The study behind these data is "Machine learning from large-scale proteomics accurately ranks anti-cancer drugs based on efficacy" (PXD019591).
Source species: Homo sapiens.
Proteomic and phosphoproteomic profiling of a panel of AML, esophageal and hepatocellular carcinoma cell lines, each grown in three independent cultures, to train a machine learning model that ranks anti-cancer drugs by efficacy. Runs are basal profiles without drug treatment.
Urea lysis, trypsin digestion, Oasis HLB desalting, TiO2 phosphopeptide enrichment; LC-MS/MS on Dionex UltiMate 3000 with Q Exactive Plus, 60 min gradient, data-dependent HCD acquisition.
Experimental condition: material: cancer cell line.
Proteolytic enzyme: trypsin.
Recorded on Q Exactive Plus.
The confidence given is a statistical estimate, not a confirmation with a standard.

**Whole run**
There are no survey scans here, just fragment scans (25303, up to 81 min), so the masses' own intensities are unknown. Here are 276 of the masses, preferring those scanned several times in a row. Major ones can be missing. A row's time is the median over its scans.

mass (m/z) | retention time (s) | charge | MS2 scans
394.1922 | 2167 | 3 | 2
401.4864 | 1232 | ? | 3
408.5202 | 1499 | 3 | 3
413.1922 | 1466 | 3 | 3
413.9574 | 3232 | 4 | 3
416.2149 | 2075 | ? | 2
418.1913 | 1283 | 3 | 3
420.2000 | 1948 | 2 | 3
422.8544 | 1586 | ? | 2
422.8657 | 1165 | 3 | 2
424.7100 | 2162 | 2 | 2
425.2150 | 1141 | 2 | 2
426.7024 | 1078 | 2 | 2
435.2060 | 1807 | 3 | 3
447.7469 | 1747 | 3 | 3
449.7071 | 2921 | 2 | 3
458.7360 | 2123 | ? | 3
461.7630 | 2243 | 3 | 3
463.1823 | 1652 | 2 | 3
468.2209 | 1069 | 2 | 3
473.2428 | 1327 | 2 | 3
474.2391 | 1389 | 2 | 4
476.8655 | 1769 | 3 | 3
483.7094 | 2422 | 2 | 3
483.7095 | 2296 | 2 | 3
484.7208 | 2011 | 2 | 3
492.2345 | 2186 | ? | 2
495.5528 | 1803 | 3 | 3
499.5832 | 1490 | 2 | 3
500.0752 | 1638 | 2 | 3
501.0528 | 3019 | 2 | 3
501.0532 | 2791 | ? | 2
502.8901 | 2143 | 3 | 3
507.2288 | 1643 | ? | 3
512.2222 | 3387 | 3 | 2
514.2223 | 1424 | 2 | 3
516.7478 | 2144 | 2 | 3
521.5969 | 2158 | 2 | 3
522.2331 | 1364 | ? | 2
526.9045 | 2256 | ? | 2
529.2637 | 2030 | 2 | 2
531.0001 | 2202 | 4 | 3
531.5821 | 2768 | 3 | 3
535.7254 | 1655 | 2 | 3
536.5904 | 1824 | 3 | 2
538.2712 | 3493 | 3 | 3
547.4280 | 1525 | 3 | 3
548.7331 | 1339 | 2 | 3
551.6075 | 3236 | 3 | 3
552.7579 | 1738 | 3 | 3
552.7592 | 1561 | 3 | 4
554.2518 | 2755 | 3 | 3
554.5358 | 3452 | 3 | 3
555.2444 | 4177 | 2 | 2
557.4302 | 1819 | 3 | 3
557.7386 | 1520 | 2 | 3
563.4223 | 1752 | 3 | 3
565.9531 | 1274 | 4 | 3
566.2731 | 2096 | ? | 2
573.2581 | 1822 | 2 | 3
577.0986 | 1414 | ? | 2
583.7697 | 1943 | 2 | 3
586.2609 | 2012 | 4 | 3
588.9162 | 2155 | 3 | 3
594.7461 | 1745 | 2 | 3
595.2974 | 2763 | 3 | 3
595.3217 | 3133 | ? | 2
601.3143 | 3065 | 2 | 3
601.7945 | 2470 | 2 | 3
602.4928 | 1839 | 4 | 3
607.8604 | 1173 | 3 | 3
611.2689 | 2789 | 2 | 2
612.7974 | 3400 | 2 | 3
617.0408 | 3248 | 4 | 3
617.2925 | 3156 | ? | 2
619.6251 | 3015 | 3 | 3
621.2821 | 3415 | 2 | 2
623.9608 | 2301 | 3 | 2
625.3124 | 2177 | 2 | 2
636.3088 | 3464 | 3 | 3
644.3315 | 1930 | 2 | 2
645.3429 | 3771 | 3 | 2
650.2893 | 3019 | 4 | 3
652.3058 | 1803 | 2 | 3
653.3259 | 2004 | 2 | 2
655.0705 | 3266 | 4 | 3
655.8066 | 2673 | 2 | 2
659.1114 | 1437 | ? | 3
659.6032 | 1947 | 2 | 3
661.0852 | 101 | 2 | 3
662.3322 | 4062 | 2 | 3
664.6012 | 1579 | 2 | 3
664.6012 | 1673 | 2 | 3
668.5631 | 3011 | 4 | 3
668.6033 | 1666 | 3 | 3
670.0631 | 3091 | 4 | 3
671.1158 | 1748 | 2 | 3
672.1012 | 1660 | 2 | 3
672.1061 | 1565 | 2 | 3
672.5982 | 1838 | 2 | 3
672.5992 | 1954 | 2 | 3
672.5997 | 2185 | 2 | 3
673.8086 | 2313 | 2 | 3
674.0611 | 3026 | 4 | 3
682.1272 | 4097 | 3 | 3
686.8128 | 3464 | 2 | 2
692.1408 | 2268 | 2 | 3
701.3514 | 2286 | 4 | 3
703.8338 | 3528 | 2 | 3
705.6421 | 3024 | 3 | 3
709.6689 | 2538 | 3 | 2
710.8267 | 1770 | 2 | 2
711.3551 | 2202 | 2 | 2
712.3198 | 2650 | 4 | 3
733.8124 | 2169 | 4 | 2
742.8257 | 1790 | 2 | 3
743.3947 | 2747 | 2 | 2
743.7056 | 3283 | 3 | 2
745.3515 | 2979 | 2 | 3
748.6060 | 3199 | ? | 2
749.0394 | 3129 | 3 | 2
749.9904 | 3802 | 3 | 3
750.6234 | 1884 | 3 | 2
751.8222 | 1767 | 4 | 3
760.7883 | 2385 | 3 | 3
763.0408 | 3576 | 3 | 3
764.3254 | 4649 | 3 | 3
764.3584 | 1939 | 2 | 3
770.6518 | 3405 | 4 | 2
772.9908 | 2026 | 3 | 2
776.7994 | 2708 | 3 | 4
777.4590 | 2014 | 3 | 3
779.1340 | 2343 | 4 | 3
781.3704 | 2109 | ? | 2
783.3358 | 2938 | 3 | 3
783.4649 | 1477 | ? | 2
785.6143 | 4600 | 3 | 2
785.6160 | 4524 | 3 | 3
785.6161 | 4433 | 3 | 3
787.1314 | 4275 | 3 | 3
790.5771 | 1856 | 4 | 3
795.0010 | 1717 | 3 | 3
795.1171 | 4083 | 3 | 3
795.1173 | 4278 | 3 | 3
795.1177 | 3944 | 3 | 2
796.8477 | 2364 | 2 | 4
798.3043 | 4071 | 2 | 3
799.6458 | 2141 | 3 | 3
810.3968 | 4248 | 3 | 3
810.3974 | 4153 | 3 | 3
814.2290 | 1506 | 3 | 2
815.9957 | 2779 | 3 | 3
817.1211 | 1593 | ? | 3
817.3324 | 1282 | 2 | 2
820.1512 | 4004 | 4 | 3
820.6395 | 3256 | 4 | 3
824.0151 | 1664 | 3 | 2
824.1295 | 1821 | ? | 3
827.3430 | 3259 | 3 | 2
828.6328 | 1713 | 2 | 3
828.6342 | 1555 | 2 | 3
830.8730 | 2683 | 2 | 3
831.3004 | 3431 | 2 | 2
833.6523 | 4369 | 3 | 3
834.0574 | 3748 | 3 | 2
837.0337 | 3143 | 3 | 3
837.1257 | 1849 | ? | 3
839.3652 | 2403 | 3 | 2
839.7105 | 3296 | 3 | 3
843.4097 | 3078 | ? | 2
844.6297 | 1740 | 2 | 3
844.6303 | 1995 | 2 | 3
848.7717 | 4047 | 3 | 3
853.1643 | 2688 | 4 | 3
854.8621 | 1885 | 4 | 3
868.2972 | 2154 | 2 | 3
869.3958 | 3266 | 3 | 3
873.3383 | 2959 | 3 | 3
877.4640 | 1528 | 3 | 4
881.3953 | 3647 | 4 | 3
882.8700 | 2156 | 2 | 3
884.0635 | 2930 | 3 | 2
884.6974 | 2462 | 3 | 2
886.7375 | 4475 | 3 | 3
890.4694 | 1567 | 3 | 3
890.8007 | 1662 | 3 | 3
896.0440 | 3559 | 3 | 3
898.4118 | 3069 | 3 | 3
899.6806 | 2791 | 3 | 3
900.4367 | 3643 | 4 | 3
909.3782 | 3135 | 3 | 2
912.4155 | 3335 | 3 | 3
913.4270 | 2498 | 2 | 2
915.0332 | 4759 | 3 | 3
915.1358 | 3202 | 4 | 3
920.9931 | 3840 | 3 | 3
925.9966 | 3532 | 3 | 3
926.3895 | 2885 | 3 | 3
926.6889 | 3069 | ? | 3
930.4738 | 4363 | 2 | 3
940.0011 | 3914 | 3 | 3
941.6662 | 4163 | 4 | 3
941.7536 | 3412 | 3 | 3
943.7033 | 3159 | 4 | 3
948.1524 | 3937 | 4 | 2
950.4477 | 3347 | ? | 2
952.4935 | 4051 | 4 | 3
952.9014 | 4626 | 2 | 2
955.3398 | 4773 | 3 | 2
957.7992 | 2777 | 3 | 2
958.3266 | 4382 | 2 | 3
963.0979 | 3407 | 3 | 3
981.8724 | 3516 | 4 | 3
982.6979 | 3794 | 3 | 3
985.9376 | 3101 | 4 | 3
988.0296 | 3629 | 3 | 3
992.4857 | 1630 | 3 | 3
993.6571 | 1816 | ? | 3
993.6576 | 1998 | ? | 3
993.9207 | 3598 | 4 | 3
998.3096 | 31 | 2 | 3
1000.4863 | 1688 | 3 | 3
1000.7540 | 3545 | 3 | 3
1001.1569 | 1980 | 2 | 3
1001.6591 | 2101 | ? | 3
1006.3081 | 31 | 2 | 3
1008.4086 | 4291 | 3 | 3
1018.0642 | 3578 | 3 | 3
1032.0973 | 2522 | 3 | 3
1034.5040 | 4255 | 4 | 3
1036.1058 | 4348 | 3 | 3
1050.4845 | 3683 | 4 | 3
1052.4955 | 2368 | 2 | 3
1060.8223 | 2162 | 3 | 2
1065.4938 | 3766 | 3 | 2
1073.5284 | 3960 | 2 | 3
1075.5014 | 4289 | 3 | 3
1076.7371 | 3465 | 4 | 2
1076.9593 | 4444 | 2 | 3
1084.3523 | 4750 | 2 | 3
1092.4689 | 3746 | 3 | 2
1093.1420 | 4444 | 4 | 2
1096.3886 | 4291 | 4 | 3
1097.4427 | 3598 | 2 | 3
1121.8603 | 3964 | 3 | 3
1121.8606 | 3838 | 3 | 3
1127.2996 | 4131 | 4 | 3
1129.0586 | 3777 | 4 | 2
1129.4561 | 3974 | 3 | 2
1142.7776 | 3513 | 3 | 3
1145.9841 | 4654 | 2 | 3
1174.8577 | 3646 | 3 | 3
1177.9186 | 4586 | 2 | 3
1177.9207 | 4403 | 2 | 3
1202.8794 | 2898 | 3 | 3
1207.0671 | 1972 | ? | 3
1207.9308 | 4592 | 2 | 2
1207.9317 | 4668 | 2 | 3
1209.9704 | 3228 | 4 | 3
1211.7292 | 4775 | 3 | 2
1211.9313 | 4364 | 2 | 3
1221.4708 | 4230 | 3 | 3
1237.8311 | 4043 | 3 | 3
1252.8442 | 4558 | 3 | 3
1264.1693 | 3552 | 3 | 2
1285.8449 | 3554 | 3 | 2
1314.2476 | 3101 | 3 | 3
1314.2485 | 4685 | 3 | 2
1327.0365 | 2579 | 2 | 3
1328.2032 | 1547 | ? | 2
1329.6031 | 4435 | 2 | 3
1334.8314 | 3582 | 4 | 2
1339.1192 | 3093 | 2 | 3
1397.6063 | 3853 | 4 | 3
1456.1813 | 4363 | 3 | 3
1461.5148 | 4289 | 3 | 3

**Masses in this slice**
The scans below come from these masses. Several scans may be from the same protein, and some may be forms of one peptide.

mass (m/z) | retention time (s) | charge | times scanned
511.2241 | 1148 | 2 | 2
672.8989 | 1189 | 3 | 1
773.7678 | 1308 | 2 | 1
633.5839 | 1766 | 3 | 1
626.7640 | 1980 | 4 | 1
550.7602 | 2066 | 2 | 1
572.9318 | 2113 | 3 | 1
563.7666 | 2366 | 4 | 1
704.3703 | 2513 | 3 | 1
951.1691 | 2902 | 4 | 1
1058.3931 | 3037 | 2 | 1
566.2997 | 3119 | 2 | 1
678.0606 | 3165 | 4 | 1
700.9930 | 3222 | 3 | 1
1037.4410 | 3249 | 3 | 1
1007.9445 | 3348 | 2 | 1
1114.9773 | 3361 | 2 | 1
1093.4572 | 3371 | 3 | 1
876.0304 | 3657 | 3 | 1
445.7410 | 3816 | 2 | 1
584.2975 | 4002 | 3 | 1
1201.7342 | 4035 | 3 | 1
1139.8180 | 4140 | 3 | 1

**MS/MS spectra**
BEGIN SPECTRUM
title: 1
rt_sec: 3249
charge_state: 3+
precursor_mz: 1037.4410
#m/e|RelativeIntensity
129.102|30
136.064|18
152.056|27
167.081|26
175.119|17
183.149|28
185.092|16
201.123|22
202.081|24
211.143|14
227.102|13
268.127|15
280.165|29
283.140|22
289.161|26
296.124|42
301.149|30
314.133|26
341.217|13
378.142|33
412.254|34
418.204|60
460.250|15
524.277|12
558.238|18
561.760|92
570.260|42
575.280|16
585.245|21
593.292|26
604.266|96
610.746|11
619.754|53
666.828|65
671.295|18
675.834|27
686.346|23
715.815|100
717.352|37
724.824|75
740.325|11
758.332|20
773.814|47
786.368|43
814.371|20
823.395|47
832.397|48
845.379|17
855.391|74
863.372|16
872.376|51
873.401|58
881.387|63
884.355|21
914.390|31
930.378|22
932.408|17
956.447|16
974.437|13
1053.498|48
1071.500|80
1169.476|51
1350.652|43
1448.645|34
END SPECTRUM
Fragment annotation: y2 +RN = 289.161 | y3 +E = 418.204 | y5 +GE = 604.266 | y6 +L = 717.352 | y7 +S[+79.9663] = 884.355 | y10 +PTS = 1169.476 | y10^2+ = 585.245 | y13^2+ +PLS[+79.9663] = 773.814 | y16^2+ +PSE = 930.378 | b2 +NS = 202.081 | b3 +V = 301.149 | b9 = 863.372 | y7-H3PO4 = 786.368 | y8-H3PO4 = 873.401 | y9-H3PO4 = 974.437 | y10-H3PO4 = 1071.500 | y11-H3PO4^2+ = 619.754 | y13-H3PO4 = 1448.645 | y13-H3PO4^2+ = 724.824 | y16-H3PO4^2+ = 881.387 | b3-H2O = 283.140 | b6-H2O = 570.260 | b7-H2O = 671.295 | b8-H2O = 758.332 | b10-H2O = 932.408 | int(PS-H2O) = 167.081 | int(PL-CO) = 183.149 | int(PS) = 185.092 | int(SL) = 201.123 | int(PL) = 211.143 | int(EP) = 227.102 | int(PSE-H2O) = 296.124 | int(PSE) = 314.133 | int(PLS[+79.9663]) = 378.142
Best hit: NSVDTATSSSLSTPSEPLS[+79.9663]PTSS[+79.9663]LGEERN (near certain)

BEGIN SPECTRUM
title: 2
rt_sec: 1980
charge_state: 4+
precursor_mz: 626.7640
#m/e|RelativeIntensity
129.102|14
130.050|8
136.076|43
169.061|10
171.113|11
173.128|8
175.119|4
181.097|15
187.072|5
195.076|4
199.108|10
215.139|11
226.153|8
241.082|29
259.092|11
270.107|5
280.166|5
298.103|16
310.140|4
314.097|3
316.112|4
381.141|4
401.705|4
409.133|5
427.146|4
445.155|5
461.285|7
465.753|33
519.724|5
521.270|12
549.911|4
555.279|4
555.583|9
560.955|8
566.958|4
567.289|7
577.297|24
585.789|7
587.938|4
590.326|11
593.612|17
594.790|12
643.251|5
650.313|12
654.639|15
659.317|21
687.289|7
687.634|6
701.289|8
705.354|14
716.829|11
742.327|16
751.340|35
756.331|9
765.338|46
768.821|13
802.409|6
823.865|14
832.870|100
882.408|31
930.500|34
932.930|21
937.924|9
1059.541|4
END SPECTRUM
Fragment annotation: y4 = 461.285 | y5 +E = 590.326 | y6 +D = 705.354 | y8 +PK = 930.500 | y8^2+ = 465.753 | y9 +E = 1059.541 | y10^2+ +E = 594.790 | y11^2+ +E = 659.317 | y12^2+ +D = 716.829 | y17^3+ = 687.289 | b2 +EG = 187.072 | b3 +E = 316.112 | b4 +E = 445.155 | b6 +PT = 643.251 | b7 +V = 742.327 | y1-H2O = 129.102 | y9-H2O^2+ = 521.270 | y10-H2O^2+ = 585.789 | y11-H2O^2+ = 650.313 | y13-H3PO4^2+ = 751.340 | y14-H3PO4^2+ = 832.870 | y15-H3PO4^2+ = 882.408 | y16-H3PO4^2+ = 932.930 | b2-H2O = 169.061 | b3-H2O = 298.103 | b4-H2O = 427.146 | int(PT-CO) = 171.113 | int(PT-H2O) = 181.097 | int(PT) = 199.108 | int(PK) = 226.153 | int(EE-H2O) = 241.082 | int(EE) = 259.092 | immonium Y = 136.076
Best hit: EGEEPTVYS[+79.9663]DEEEPKDESARK (near certain)

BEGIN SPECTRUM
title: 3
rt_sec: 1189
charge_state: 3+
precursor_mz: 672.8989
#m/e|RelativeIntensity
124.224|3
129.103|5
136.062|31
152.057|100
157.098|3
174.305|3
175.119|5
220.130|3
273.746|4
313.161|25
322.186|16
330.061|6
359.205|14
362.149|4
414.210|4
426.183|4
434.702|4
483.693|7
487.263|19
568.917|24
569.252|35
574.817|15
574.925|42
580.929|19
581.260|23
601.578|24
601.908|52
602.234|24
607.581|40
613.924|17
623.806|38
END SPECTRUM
Fragment annotation: y1 +R = 175.119 | y3 +PS = 359.205 | y4 +Q = 487.263 | b5^2+ = 362.149 | b6^2+ +Q = 426.183 | b7^2+ +D = 483.693 | b5-H3PO4^2+ = 313.161 | b7-H3PO4^2+ = 434.702
Best hit: RQRS[+79.9663]DQDS[+79.9663]DS[+79.9663]DQPSR (very likely)

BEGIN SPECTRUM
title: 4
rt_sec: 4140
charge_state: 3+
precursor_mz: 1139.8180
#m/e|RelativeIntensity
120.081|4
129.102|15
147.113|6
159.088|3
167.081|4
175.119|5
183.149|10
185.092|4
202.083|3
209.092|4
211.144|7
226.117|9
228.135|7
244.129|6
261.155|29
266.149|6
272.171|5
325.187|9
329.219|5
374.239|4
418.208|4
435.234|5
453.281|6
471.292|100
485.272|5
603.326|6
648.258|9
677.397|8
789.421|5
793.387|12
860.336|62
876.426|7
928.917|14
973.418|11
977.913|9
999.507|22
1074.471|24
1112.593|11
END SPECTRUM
Fragment annotation: y1 +K = 147.113 | y2 +N = 261.155 | y3 +I = 374.239 | y4 +P = 471.292 | y9 = 999.507 | y10 +I = 1112.593 | b3 +KVT = 329.219 | b7 = 793.387 | y1-H2O = 129.102 | y2-NH3 = 244.129 | y4-H2O = 453.281 | b2-NH3 = 211.144 | b5-H3PO4 = 485.272 | b8-H2O = 876.426 | int(NL) = 228.135 | int(PIN) = 325.187 | immonium F = 120.081
Best hit: KVTSS[+79.9663]PITSEEES[+79.9663]NLS[+79.9663]NDFIDENGLPINK (long shot); alternatively KVTSS[+79.9663]PITS[+79.9663]EEESNLS[+79.9663]NDFIDENGLPINK (long shot); alternatively KVTSS[+79.9663]PIT[+79.9663]SEEESNLS[+79.9663]NDFIDENGLPINK (long shot); alternatively KVTSS[+79.9663]PITS[+79.9663]EEES[+79.9663]NLSNDFIDENGLPINK (long shot)
Localization is not certain.

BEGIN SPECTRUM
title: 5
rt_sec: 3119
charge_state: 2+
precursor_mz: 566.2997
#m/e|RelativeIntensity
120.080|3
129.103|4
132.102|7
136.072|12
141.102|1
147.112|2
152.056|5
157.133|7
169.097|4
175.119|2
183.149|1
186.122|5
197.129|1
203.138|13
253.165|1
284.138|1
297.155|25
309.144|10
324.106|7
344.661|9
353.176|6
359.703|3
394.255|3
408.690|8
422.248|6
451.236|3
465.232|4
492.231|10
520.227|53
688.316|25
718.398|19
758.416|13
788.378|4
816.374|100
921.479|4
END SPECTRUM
Fragment annotation: y1 +I = 132.102 | y2 +A = 203.138 | b2 +RS[+79.9663] = 324.106 | b4 +PV = 520.227 | b5^2+ +P = 309.144 | b6 +A = 688.316 | b6^2+ = 344.661 | b7 +Q = 816.374 | b7^2+ = 408.690 | b8^2+ +I = 465.232 | b4-H3PO4 = 422.248 | b7-H3PO4 = 718.398 | b7-H3PO4^2+ = 359.703 | a4 = 492.231 | a7 = 788.378 | int(PA-CO) = 141.102 | int(PA) = 169.097 | int(PV) = 197.129 | int(PAQ) = 297.155
Best hit: RS[+79.9663]PVPAQIAI (near certain)

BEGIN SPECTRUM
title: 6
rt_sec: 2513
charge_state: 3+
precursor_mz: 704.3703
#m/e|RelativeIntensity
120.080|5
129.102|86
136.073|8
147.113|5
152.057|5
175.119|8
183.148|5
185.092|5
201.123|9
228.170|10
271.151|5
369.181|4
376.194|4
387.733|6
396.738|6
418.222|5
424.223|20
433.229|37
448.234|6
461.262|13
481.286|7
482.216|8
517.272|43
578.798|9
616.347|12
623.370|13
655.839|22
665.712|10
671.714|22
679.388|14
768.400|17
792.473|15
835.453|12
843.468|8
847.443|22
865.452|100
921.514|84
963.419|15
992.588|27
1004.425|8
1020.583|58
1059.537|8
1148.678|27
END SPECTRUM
Fragment annotation: y1 +K = 147.113 | y8 = 963.419 | y8^2+ = 482.216 | b3 +GGR = 271.151 | b5 +PL = 481.286 | b7 +PT = 679.388 | b8 +L = 792.473 | b8^2+ = 396.738 | b9 +E = 921.514 | b9^2+ = 461.262 | b10 +V = 1020.583 | b11 +K = 1148.678 | b12^2+ +P = 623.370 | y1-H2O = 129.102 | y7-H3PO4 = 768.400 | y8-H3PO4 = 865.452 | y8-H3PO4^2+ = 433.229 | b8-H2O^2+ = 387.733 | a10 = 992.588 | precursor-H3PO4^3+ = 671.714 | int(PS) = 185.092 | int(VK) = 228.170
Best hit: GGRPLPTLEVKPPDRPSS[+79.9663]K (toss-up); alternatively GGRPLPTLEVKPPDRPS[+79.9663]SK (toss-up)
Localization is not certain.

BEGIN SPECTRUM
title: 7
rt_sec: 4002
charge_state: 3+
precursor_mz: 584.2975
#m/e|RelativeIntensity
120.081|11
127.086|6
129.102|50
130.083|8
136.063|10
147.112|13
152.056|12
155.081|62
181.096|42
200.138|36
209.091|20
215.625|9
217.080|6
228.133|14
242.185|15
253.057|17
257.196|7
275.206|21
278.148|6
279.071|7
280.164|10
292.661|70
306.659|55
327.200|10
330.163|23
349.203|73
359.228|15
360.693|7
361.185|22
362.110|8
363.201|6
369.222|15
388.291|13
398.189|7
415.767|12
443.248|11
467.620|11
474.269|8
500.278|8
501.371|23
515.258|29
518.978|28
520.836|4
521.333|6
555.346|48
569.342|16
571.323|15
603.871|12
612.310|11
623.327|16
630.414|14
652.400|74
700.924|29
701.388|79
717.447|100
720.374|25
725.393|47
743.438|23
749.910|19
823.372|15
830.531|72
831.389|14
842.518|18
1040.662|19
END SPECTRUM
Fragment annotation: y1 +K = 147.112 | y2 +K = 275.206 | y3 +L = 388.291 | y4 +L = 501.371 | y5 +E = 630.414 | y6 +S = 717.447 | y6^2+ = 359.228 | y7 +L = 830.531 | y7^2+ = 415.767 | y9 +PL = 1040.662 | y9^2+ = 520.836 | y12^2+ +PPS[+79.9663] = 701.388 | y13^2+ +P = 749.910 | y13^3+ = 500.278 | b2 +AT[+79.9663] = 253.057 | y1-H2O = 129.102 | y1-NH3 = 130.083 | y2-H2O = 257.196 | y10-H3PO4^2+ = 555.346 | y11-H3PO4^2+ = 603.871 | y12-H3PO4^2+ = 652.400 | y13-H3PO4^2+ = 700.924 | b2-H3PO4 = 155.081 | b8-H3PO4 = 823.372 | int(SE) = 217.080 | int(LK) = 242.185 | int(T[+79.9663]P) = 279.071 | int(LSE) = 330.163 | int(PPS[+79.9663]) = 362.110 | int(LLSE) = 443.248
Best hit: AT[+79.9663]PPPS[+79.9663]PLLSELLKK (near certain)

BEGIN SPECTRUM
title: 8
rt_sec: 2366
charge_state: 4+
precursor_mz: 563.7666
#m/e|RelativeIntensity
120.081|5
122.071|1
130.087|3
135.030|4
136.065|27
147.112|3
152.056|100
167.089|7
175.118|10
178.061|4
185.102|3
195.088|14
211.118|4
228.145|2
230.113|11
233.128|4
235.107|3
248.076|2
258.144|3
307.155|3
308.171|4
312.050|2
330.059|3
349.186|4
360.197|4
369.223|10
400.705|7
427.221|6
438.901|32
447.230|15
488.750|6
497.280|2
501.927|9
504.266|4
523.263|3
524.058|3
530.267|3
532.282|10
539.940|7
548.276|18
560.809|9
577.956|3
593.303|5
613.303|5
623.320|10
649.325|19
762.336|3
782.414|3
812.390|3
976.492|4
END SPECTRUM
Fragment annotation: y1 +R = 175.118 | y3 +AN = 360.197 | y4 +S = 447.230 | y5 +T = 548.276 | y6 +T = 649.325 | y7 +Y = 812.390 | b2 +GH = 195.088 | b3 +L = 308.171 | b9 = 976.492 | b9^2+ = 488.750 | y5-H2O = 530.267 | b10-H3PO4^2+ = 523.263 | b12-H3PO4^2+ = 623.320
Best hit: GHLSRPEAQS[+79.9663]LSPYTTSANR (toss-up); alternatively GHLSRPEAQSLS[+79.9663]PYTTSANR (toss-up)
Localization is not certain.

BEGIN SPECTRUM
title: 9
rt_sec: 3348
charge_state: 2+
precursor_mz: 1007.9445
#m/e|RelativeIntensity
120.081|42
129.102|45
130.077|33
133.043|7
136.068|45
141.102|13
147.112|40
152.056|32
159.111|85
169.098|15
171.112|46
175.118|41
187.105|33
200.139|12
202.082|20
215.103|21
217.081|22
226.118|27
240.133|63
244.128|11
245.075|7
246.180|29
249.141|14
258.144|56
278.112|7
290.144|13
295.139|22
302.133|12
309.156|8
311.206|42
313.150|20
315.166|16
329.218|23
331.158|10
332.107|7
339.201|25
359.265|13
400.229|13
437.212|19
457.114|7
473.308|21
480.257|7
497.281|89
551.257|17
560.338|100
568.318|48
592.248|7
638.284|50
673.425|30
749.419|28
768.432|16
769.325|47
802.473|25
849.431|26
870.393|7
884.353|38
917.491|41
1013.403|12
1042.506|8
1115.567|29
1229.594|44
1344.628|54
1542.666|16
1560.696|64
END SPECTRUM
Fragment annotation: y1 +K = 147.112 | y2 +V = 246.180 | y3 +L = 359.265 | y4 +N = 473.308 | y5 +S = 560.338 | y6 +I = 673.425 | y7 +E = 802.473 | y8 +D = 917.491 | b2 +IG = 171.112 | b3 +S = 258.144 | y1-H2O = 129.102 | y10-H3PO4 = 1115.567 | y11-H3PO4 = 1229.594 | y12-H3PO4 = 1344.628 | y14-H3PO4 = 1560.696 | b3-H2O = 240.133 | b4-H2O = 339.201 | int(GSV-H2O) = 226.118 | int(GSV) = 244.128 | int(ISN) = 315.166 | int(GSVS) = 331.158 | int(SED) = 332.107
Best hit: IGSVSEDNS[+79.9663]EDEISNLVK (near certain)

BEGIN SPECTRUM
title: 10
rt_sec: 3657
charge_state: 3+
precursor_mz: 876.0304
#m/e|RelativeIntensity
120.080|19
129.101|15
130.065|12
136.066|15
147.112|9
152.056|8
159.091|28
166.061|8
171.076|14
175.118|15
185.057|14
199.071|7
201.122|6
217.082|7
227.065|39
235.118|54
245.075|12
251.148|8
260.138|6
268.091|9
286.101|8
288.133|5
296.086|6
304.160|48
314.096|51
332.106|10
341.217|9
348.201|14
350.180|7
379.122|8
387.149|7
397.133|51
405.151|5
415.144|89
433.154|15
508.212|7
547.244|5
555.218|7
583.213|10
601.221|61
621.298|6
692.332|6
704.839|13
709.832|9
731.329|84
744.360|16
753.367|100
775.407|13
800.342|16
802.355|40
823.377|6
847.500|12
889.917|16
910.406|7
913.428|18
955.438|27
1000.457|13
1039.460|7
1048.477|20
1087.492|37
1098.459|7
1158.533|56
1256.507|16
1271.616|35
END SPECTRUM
Fragment annotation: y1 +R = 175.118 | y2 +E = 304.160 | y4 +QD = 547.244 | y6 +PS = 731.329 | y11 = 1256.507 | y14^2+ +PHL = 802.355 | b2 +[+42.0106]-SD = 245.075 | b3 +S = 332.106 | b4 +T = 433.154 | y7-H3PO4 = 800.342 | y8-H3PO4 = 913.428 | y9-H3PO4 = 1000.457 | y10-H3PO4 = 1087.492 | y11-H3PO4 = 1158.533 | y12-H3PO4 = 1271.616 | y13-H3PO4^2+ = 704.839 | y14-H3PO4^2+ = 753.367 | y17-H3PO4^2+ = 889.917 | y18-H3PO4^2+ = 955.438 | y19-H3PO4^2+ = 1048.477 | b2-H2O = 227.065 | b3-H2O = 314.096 | b4-H2O = 415.144 | b5-H2O = 601.221 | a2 = 217.082 | int(SL) = 201.122 | int(PH) = 235.118 | int(HL) = 251.148 | int(TW-CO) = 260.138 | int(TW) = 288.133 | int(PHL) = 348.201 | immonium W = 159.091
Best hit: [+42.0106]-SDSTWMSADPHLASSLS[+79.9663]PSQDER (near certain)

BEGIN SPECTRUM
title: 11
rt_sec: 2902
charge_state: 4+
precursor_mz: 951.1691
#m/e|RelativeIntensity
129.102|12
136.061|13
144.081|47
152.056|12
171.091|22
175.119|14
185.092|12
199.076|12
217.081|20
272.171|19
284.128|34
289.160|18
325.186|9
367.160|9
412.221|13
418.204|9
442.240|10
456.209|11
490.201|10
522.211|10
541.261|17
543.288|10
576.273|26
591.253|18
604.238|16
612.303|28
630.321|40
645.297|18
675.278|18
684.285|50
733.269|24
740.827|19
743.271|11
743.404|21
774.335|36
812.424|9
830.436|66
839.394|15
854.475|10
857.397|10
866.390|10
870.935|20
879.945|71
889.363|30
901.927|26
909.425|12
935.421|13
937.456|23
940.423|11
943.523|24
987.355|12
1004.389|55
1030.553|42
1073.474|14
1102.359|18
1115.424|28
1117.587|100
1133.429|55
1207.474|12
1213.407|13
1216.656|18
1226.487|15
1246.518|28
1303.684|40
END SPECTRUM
Fragment annotation: y4 = 442.240 | y5 +T = 543.288 | y6 +S = 630.321 | y7 +L = 743.404 | y8 +S = 830.436 | y9 +L = 943.523 | y10 +S = 1030.553 | y11 +S = 1117.587 | y12 +V = 1216.656 | y13 +S = 1303.684 | y18^2+ = 879.945 | y19^2+ +D = 937.456 | b2 +SP = 185.092 | b4 +VQ = 412.221 | b5 +E = 541.261 | b6 +A = 612.303 | b9 +SSA = 857.397 | b11 +TD = 1073.474 | y1-H2O = 129.102 | y8-H2O = 812.424 | y18-H2O^2+ = 870.935 | b9-H2O = 839.394 | int(TD) = 217.081 | int(PVQ) = 325.186 | int(PADTA) = 456.209
Best hit: SPVQEASSATDTDTNS[+79.9663]QEDPADTASVSSLSLSTGHTK (toss-up); alternatively SPVQEASSATDTDT[+79.9663]NSQEDPADTASVSSLSLSTGHTK (long shot); alternatively SPVQEASSATDT[+79.9663]DTNSQEDPADTASVSSLSLSTGHTK (long shot)
Localization is not certain.

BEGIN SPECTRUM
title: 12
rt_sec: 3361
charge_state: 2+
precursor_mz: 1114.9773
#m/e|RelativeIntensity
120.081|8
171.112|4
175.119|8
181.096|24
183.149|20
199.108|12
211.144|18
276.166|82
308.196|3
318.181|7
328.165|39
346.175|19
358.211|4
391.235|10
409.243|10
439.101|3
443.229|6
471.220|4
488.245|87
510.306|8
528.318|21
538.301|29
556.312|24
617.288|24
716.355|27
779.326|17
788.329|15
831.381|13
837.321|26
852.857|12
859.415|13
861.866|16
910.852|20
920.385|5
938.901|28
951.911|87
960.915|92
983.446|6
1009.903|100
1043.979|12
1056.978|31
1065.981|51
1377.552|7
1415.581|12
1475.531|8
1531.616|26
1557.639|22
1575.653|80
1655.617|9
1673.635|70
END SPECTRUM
Fragment annotation: y1 +R = 175.119 | y2 +T = 276.166 | y4 +PD = 488.245 | y5 +E = 617.288 | y6 +V = 716.355 | y7 +D = 831.381 | y12 = 1475.531 | y14 +PT = 1673.635 | y14^2+ = 837.321 | y15^2+ +F = 910.852 | y17^2+ +PT = 1009.903 | b2 +PL = 211.144 | b3 +P = 308.196 | b4 +T = 409.243 | b5 +F = 556.312 | y4-NH3 = 471.220 | y12-H3PO4 = 1377.552 | y14-H3PO4 = 1575.653 | y14-H2O = 1655.617 | y14-H3PO4^2+ = 788.329 | y15-H3PO4^2+ = 861.866 | y17-H3PO4^2+ = 960.915 | b4-H2O = 391.235 | b5-H2O = 538.301 | a2 = 183.149 | a5 = 528.318 | precursor-H3PO4^2+ = 1065.981 | int(PT-CO) = 171.112 | int(PT-H2O) = 181.096 | int(PT) = 199.108 | int(PTF-H2O) = 328.165 | int(PTF) = 346.175 | int(PTFP) = 443.229 | immonium F = 120.081
Best hit: PLPTFPTSEC[+57.0215]TS[+79.9663]DVEPDTR (toss-up); alternatively PLPTFPTS[+79.9663]EC[+57.0215]TSDVEPDTR (long shot); alternatively PLPTFPTSEC[+57.0215]T[+79.9663]SDVEPDTR (long shot)
Localization is not certain.

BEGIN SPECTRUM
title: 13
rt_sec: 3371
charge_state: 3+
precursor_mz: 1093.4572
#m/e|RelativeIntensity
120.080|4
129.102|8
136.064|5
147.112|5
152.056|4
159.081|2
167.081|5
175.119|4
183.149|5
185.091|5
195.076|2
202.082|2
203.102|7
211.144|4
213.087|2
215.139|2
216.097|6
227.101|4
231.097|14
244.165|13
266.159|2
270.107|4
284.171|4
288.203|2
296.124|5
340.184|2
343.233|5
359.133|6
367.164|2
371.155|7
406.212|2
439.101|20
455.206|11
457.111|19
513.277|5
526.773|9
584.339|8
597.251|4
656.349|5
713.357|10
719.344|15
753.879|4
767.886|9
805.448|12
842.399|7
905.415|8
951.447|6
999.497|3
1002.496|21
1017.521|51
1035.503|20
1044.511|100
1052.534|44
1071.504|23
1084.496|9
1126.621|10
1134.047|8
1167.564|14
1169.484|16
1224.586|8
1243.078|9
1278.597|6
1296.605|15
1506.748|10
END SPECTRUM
Fragment annotation: y1 +K = 147.112 | y2 +H = 284.171 | y4 +TQ = 513.277 | y6 +AE = 713.357 | y7 +E = 842.399 | y9 +PL = 1052.534 | y9^2+ = 526.773 | y10 +D = 1167.564 | y11 +E = 1296.605 | y13 +PI = 1506.748 | y13^2+ = 753.879 | y17^2+ = 951.447 | b2 +TE = 231.097 | y1-H2O = 129.102 | y2-H2O = 266.159 | y9-NH3 = 1035.503 | y11-H2O = 1278.597 | b2-H2O = 213.087 | b4-H3PO4 = 371.155 | b6-H3PO4 = 597.251 | a2 = 203.102 | int(PIE) = 340.184
Best hit: TEAS[+79.9663]PESMLS[+79.9663]PSHGSNPIEDPLEAETQHK (toss-up); alternatively TEAS[+79.9663]PES[+79.9663]MLSPSHGSNPIEDPLEAETQHK (long shot); alternatively TEAS[+79.9663]PESMLSPS[+79.9663]HGSNPIEDPLEAETQHK (long shot)
Localization is not certain.

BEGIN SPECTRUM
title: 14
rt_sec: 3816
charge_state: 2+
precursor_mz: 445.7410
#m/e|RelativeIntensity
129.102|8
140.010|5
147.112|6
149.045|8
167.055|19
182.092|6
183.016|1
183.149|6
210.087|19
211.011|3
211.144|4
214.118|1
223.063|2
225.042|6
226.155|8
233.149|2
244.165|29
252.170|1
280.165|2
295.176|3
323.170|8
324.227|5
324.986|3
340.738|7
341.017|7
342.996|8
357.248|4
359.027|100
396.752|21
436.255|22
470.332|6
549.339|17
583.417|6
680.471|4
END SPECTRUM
Fragment annotation: y1 +K = 147.112 | y2 +P = 244.165 | y3 +L = 357.248 | y4 +L = 470.332 | y1-H2O = 129.102 | b4-H3PO4 = 323.170 | b5-H3PO4 = 436.255 | b6-H3PO4 = 549.339 | a3 = 226.155 | precursor-H3PO4^2+ = 396.752 | int(LLP) = 324.227
Best hit: GPVS[+79.9663]LLPK (near certain)

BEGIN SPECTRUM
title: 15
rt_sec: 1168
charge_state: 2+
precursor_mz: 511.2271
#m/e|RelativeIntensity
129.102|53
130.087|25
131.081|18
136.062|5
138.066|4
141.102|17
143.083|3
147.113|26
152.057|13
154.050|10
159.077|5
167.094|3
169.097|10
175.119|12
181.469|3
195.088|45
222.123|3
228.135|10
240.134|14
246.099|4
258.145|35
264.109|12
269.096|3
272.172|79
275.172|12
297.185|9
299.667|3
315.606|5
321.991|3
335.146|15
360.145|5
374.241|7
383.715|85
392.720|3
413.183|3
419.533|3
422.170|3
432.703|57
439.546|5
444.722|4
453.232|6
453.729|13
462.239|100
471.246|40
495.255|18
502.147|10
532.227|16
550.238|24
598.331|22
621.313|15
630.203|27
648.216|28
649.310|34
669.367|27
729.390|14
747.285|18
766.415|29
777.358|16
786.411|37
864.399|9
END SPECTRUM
Fragment annotation: y1 +K = 147.113 | y2 +Q = 275.172 | y3 +V = 374.241 | b2 +HG = 195.088 | b6 = 648.216 | b7 +V = 747.285 | y1-H2O = 129.102 | y1-NH3 = 130.087 | y2-NH3 = 258.145 | y7-H3PO4 = 729.390 | y8-H3PO4 = 786.411 | b3-H3PO4 = 264.109 | b4-H3PO4 = 335.146 | b5-H2O = 502.147 | b6-H3PO4 = 550.238 | b6-H2O = 630.203 | b6-H2O^2+ = 315.606 | b7-H3PO4 = 649.310 | b8-H3PO4 = 777.358 | a2 = 167.094 | precursor-H3PO4^2+ = 462.239 | int(AS-CO) = 131.081 | int(AS) = 159.077 | int(QV) = 228.135
Best hit: HGS[+79.9663]ASQVQK (near certain)

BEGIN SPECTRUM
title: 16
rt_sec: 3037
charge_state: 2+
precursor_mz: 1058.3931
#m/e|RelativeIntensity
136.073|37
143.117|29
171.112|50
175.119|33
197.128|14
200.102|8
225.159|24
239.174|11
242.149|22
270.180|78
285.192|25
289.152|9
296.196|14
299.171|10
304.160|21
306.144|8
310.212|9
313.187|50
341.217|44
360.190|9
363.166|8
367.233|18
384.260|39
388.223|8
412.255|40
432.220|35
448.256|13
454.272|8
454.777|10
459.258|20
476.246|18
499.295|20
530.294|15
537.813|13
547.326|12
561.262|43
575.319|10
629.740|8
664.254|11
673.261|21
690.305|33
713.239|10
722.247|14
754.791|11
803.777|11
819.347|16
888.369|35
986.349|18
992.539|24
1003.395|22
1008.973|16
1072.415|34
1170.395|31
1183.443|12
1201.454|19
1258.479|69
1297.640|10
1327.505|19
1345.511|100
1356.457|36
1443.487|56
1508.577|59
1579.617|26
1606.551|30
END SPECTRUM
Fragment annotation: y1 +R = 175.119 | y2 +E = 304.160 | y3 +Q = 432.220 | y4 +E = 561.262 | y5 +E = 690.305 | y6 +E = 819.347 | y7 +S[+79.9663] = 986.349 | b2 +GL = 171.112 | b3 +V = 270.180 | b4 +A = 341.217 | b5 +A = 412.255 | b6 +Y = 575.319 | y7-H3PO4 = 888.369 | y8-H3PO4 = 1003.395 | y9-H3PO4 = 1170.395 | y11-H3PO4 = 1356.457 | y12-H3PO4 = 1443.487 | y12-H3PO4^2+ = 722.247 | y13-H3PO4 = 1606.551 | y13-H3PO4^2+ = 803.777 | a2 = 143.117 | a5 = 384.260 | a6 = 547.326 | int(VAA) = 242.149 | int(AAY) = 306.144 | immonium Y = 136.073
Best hit: GLVAAYSGES[+79.9663]DS[+79.9663]EEEQER (near certain)

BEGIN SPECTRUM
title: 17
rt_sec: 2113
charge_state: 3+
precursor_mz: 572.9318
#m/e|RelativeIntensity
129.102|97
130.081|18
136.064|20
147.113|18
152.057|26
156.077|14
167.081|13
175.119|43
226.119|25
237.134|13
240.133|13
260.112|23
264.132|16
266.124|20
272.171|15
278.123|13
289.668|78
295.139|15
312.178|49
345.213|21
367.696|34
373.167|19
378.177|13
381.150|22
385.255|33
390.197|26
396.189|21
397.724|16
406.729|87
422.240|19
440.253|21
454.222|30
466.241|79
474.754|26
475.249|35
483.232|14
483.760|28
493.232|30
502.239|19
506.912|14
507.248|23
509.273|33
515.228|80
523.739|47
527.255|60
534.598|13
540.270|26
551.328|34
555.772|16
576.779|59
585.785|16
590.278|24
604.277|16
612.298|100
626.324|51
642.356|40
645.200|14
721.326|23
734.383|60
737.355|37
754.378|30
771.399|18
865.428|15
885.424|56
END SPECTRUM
Fragment annotation: y1 +K = 147.113 | y3 +QD = 390.197 | y4 +H = 527.255 | y4^2+ = 264.132 | y5 +V = 626.324 | y6 +Q = 754.378 | y7 +M = 885.424 | y8^2+ +Q = 507.248 | y9^2+ +P = 555.772 | y12^3+ +KLS[+79.9663] = 506.912 | b4 = 440.253 | y1-H2O = 129.102 | y3-NH3 = 373.167 | y6-NH3 = 737.355 | y10-H3PO4^2+ = 590.278 | b4-H2O = 422.240 | b5-H3PO4 = 509.273 | b7-H3PO4 = 734.383 | b7-H3PO4^2+ = 367.696 | b8-H3PO4 = 865.428 | precursor-H3PO4^3+ = 540.270 | int(HQD) = 381.150
Best hit: [-17.0265]-QSKLS[+79.9663]PQMQVHQDK (near certain)

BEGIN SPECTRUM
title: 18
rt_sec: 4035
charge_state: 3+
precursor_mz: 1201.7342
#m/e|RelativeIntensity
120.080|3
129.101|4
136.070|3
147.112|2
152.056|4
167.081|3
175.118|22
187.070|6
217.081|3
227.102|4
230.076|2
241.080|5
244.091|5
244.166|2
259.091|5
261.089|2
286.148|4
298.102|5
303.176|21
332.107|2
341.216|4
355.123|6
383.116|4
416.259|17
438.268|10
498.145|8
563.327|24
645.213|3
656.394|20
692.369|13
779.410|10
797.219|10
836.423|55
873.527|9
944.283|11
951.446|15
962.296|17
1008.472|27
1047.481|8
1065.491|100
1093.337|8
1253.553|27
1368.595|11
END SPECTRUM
Fragment annotation: y1 +R = 175.118 | y2 +Q = 303.176 | y3 +L = 416.259 | y4 +F = 563.327 | y5 +E = 692.369 | y7 +GS = 836.423 | y8 +D = 951.446 | y9 +G = 1008.472 | y10 +G = 1065.491 | y12 +GM = 1253.553 | y2-NH3 = 286.148 | y10-H2O = 1047.481 | int(EG) = 187.070 | int(DT) = 217.081 | int(DGG) = 230.076 | int(EE-H2O) = 241.080 | int(EGG) = 244.091 | int(EE) = 259.091 | int(ME) = 261.089 | int(DDT) = 332.107 | immonium F = 120.080
Best hit: SDDTS[+79.9663]DDDFMEEGGEEDGGS[+79.9663]DGMGGDGSEFLQR (long shot); alternatively SDDT[+79.9663]SDDDFMEEGGEEDGGS[+79.9663]DGMGGDGSEFLQR (long shot); alternatively SDDT[+79.9663]S[+79.9663]DDDFMEEGGEEDGGSDGMGGDGSEFLQR (long shot); alternatively S[+79.9663]DDTSDDDFMEEGGEEDGGS[+79.9663]DGMGGDGSEFLQR (long shot)
Localization is not certain.

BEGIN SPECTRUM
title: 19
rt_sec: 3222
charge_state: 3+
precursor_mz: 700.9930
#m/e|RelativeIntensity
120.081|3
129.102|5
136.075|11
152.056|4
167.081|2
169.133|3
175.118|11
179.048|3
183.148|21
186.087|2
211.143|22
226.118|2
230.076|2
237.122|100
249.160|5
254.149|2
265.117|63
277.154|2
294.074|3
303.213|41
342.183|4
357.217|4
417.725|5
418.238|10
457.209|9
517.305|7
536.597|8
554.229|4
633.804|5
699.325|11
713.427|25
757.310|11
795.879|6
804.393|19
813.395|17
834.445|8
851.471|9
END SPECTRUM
Fragment annotation: y1 +R = 175.118 | y2 +K = 303.213 | y3 +D = 418.238 | y4 +V = 517.305 | y6 +PV = 713.427 | y6^2+ = 357.217 | y13^2+ = 757.310 | b2 +TY = 265.117 | y15-H3PO4^2+ = 813.395 | a2 = 237.122 | int(IP-CO) = 183.148 | int(NA) = 186.087 | int(IP) = 211.143 | int(DN) = 230.076 | int(YI-CO) = 249.160 | int(YI) = 277.154 | int(PLM) = 342.183 | int(PLMD) = 457.209 | immonium Y = 136.075
Best hit: TYIPLMDNADSS[+79.9663]PVVDKR (likely); alternatively TYIPLMDNADS[+79.9663]SPVVDKR (long shot)
Localization is not certain.

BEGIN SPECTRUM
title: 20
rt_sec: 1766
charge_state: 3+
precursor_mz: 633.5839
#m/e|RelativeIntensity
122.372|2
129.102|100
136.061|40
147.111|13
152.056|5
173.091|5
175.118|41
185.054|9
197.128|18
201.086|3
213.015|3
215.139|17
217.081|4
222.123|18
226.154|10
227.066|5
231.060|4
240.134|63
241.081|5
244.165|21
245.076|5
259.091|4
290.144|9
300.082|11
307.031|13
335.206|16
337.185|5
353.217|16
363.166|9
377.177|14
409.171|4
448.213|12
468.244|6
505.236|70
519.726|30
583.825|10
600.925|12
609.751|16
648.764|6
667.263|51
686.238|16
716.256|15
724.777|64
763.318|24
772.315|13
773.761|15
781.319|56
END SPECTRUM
Fragment annotation: y1 +R = 175.118 | y2 +D = 290.144 | y3 +S = 377.177 | y4 +A = 448.213 | y5 +G = 505.236 | y7 +EE = 763.318 | y12^2+ = 716.256 | y13^2+ +D = 773.761 | b2 +[-17.0265]-QK = 240.134 | b3 +I = 353.217 | b4 +D = 468.244 | y11-H3PO4^2+ = 609.751 | y12-H3PO4^2+ = 667.263 | y13-H3PO4^2+ = 724.777 | y14-H3PO4^2+ = 781.319 | b2-H2O = 222.123 | b3-H2O = 335.206 | b9-H3PO4^2+ = 519.726 | b11-H3PO4^2+ = 648.764 | precursor-H3PO4^3+ = 600.925 | int(DE-CO) = 217.081 | int(DE-H2O) = 227.066 | int(DD) = 231.060 | int(EE-H2O) = 241.081 | int(DE) = 245.076 | int(EE) = 259.091
Best hit: [-17.0265]-QKIDDRDS[+79.9663]DEEGASDR (near certain)

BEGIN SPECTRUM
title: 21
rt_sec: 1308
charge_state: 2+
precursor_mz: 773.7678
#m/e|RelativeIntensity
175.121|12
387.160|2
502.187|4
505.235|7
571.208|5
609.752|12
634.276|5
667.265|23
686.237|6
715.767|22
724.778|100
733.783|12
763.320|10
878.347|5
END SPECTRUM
Relative to scan 20, the neutral mass is about 352.21 Da lighter. The peaks in common include scan 20's y1, y5 and y7.
Fragment annotation: y1 +R = 175.121 | y5 = 505.235 | y6 +E = 634.276 | y7 +E = 763.320 | y8 +D = 878.347 | b3 +DDR = 387.160 | b4 +D = 502.187 | y11-H3PO4^2+ = 609.752 | y12-H3PO4^2+ = 667.265 | b5-H3PO4 = 571.208 | b6-H3PO4 = 686.237 | precursor-H3PO4^2+ = 724.778
Best hit: DDRDS[+79.9663]DEEGASDR (near certain)

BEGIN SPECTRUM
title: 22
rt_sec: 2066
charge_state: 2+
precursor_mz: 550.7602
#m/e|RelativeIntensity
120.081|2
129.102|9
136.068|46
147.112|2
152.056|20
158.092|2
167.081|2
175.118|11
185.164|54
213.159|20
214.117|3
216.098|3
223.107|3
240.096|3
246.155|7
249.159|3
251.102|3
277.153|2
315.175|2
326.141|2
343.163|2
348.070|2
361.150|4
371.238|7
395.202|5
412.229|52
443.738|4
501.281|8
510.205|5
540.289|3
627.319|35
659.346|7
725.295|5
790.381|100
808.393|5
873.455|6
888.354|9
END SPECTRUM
Fragment annotation: y1 +R = 175.118 | y2 +A = 246.155 | y4 +PS[+79.9663] = 510.205 | y6 +SQ = 725.295 | y7 +Y = 888.354 | b2 +VI = 213.159 | y1-NH3 = 158.092 | y3-H3PO4 = 315.175 | y4-H3PO4 = 412.229 | y5-H3PO4 = 540.289 | y6-H3PO4 = 627.319 | y7-H3PO4 = 790.381 | a2 = 185.164 | int(SQ) = 216.098 | int(YS-CO) = 223.107 | int(IY-CO) = 249.159 | int(YS) = 251.102 | int(IY) = 277.153
Best hit: VIYSQPS[+79.9663]AR (near certain)

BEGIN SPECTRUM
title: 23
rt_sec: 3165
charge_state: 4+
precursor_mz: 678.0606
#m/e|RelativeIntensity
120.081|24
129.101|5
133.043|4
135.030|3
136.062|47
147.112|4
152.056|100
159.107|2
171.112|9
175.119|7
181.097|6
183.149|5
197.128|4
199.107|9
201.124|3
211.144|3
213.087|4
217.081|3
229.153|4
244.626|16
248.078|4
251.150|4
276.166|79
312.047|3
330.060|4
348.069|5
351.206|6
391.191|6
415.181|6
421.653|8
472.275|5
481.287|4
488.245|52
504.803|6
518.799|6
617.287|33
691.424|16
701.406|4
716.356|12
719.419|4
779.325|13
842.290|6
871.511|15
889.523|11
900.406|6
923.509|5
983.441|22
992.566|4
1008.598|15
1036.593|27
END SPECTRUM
Fragment annotation: y1 +R = 175.119 | y2 +T = 276.166 | y3 +D = 391.191 | y4 +P = 488.245 | y4^2+ = 244.626 | y5 +E = 617.287 | y6 +V = 716.356 | b2 +LG = 171.112 | b5 +PGR = 481.287 | b7 +PL = 691.424 | b9 +PT = 889.523 | b10 +F = 1036.593 | b10^2+ = 518.799 | y8-H3PO4 = 900.406 | b9-H2O = 871.511 | a10 = 1008.598 | int(PT-H2O) = 181.097 | int(PL-CO) = 183.149 | int(PT) = 199.107 | int(PL) = 211.144 | int(PD) = 213.087 | int(SE) = 217.081 | int(PTSE) = 415.181 | immonium F = 120.081 | immonium C(cam) = 133.043
Best hit: LGPGRPLPTFPTSEC[+57.0215]TS[+79.9663]DVEPDTR (likely); alternatively LGPGRPLPTFPTS[+79.9663]EC[+57.0215]TSDVEPDTR (long shot); alternatively LGPGRPLPTFPTSEC[+57.0215]T[+79.9663]SDVEPDTR (long shot)
Localization is not certain.

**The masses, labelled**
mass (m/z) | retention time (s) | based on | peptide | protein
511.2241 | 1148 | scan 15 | HGS[+79.9663]ASQVQK | NF1
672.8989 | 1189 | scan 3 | RQRS[+79.9663]DQDS[+79.9663]DS[+79.9663]DQPSR | CTR9
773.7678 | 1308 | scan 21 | DDRDS[+79.9663]DEEGASDR | DDX54
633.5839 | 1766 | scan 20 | [-17.0265]-QKIDDRDS[+79.9663]DEEGASDR | DDX54
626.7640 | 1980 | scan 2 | EGEEPTVYS[+79.9663]DEEEPKDESARK | PGRMC1
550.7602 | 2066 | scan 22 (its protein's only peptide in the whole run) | VIYSQPS[+79.9663]AR | F11R (rests on one peptide)
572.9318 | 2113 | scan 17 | [-17.0265]-QSKLS[+79.9663]PQMQVHQDK | BPTF
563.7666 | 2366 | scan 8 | GHLSRPEAQS[+79.9663]LSPYTTSANR (site uncertain) | MTA2
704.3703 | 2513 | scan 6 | GGRPLPTLEVKPPDRPSS[+79.9663]K (site uncertain) | SFSWAP
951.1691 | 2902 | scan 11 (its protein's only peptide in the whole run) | SPVQEASSATDTDTNS[+79.9663]QEDPADTASVSSLSLSTGHTK (site uncertain) | FAM91A1 (rests on one peptide)
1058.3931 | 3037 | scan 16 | GLVAAYSGES[+79.9663]DS[+79.9663]EEEQER | RBM10
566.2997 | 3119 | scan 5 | RS[+79.9663]PVPAQIAI | EIF4G3
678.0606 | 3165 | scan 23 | LGPGRPLPTFPTSEC[+57.0215]TS[+79.9663]DVEPDTR (site uncertain) | DDX54
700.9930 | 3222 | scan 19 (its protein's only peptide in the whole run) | TYIPLMDNADSS[+79.9663]PVVDKR (site uncertain) | KTN1 (rests on one peptide)
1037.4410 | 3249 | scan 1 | NSVDTATSSSLSTPSEPLS[+79.9663]PTSS[+79.9663]LGEERN | GYS1
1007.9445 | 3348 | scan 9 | IGSVSEDNS[+79.9663]EDEISNLVK | ACACA
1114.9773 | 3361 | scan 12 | PLPTFPTSEC[+57.0215]TS[+79.9663]DVEPDTR (site uncertain) | DDX54
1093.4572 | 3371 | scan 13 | TEAS[+79.9663]PESMLS[+79.9663]PSHGSNPIEDPLEAETQHK (uncertain) | BRD8 (or a close relative), if the peptide is right
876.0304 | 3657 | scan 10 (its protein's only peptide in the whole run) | [+42.0106]-SDSTWMSADPHLASSLS[+79.9663]PSQDER | NOL4L (rests on one peptide)
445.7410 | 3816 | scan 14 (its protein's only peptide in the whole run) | GPVS[+79.9663]LLPK | CLVS1 (rests on one peptide)
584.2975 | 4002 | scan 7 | AT[+79.9663]PPPS[+79.9663]PLLSELLKK | BRD8 (or a close relative)
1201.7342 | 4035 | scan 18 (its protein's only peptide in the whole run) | SDDTS[+79.9663]DDDFMEEGGEEDGGS[+79.9663]DGMGGDGSEFLQR (only a guess) | HEXIM1, if the peptide is right (rests on one peptide)
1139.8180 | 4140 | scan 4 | KVTSS[+79.9663]PITSEEES[+79.9663]NLS[+79.9663]NDFIDENGLPINK (only a guess) | BPTF, if the peptide is right

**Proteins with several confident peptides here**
- Scans 12, 20, 21 and 23: 4 peptides of ATP-dependent RNA helicase DDX54 (DDX54, Q8TDD1). These scans cover residues 59-82 and 775-790 of its 881 residues.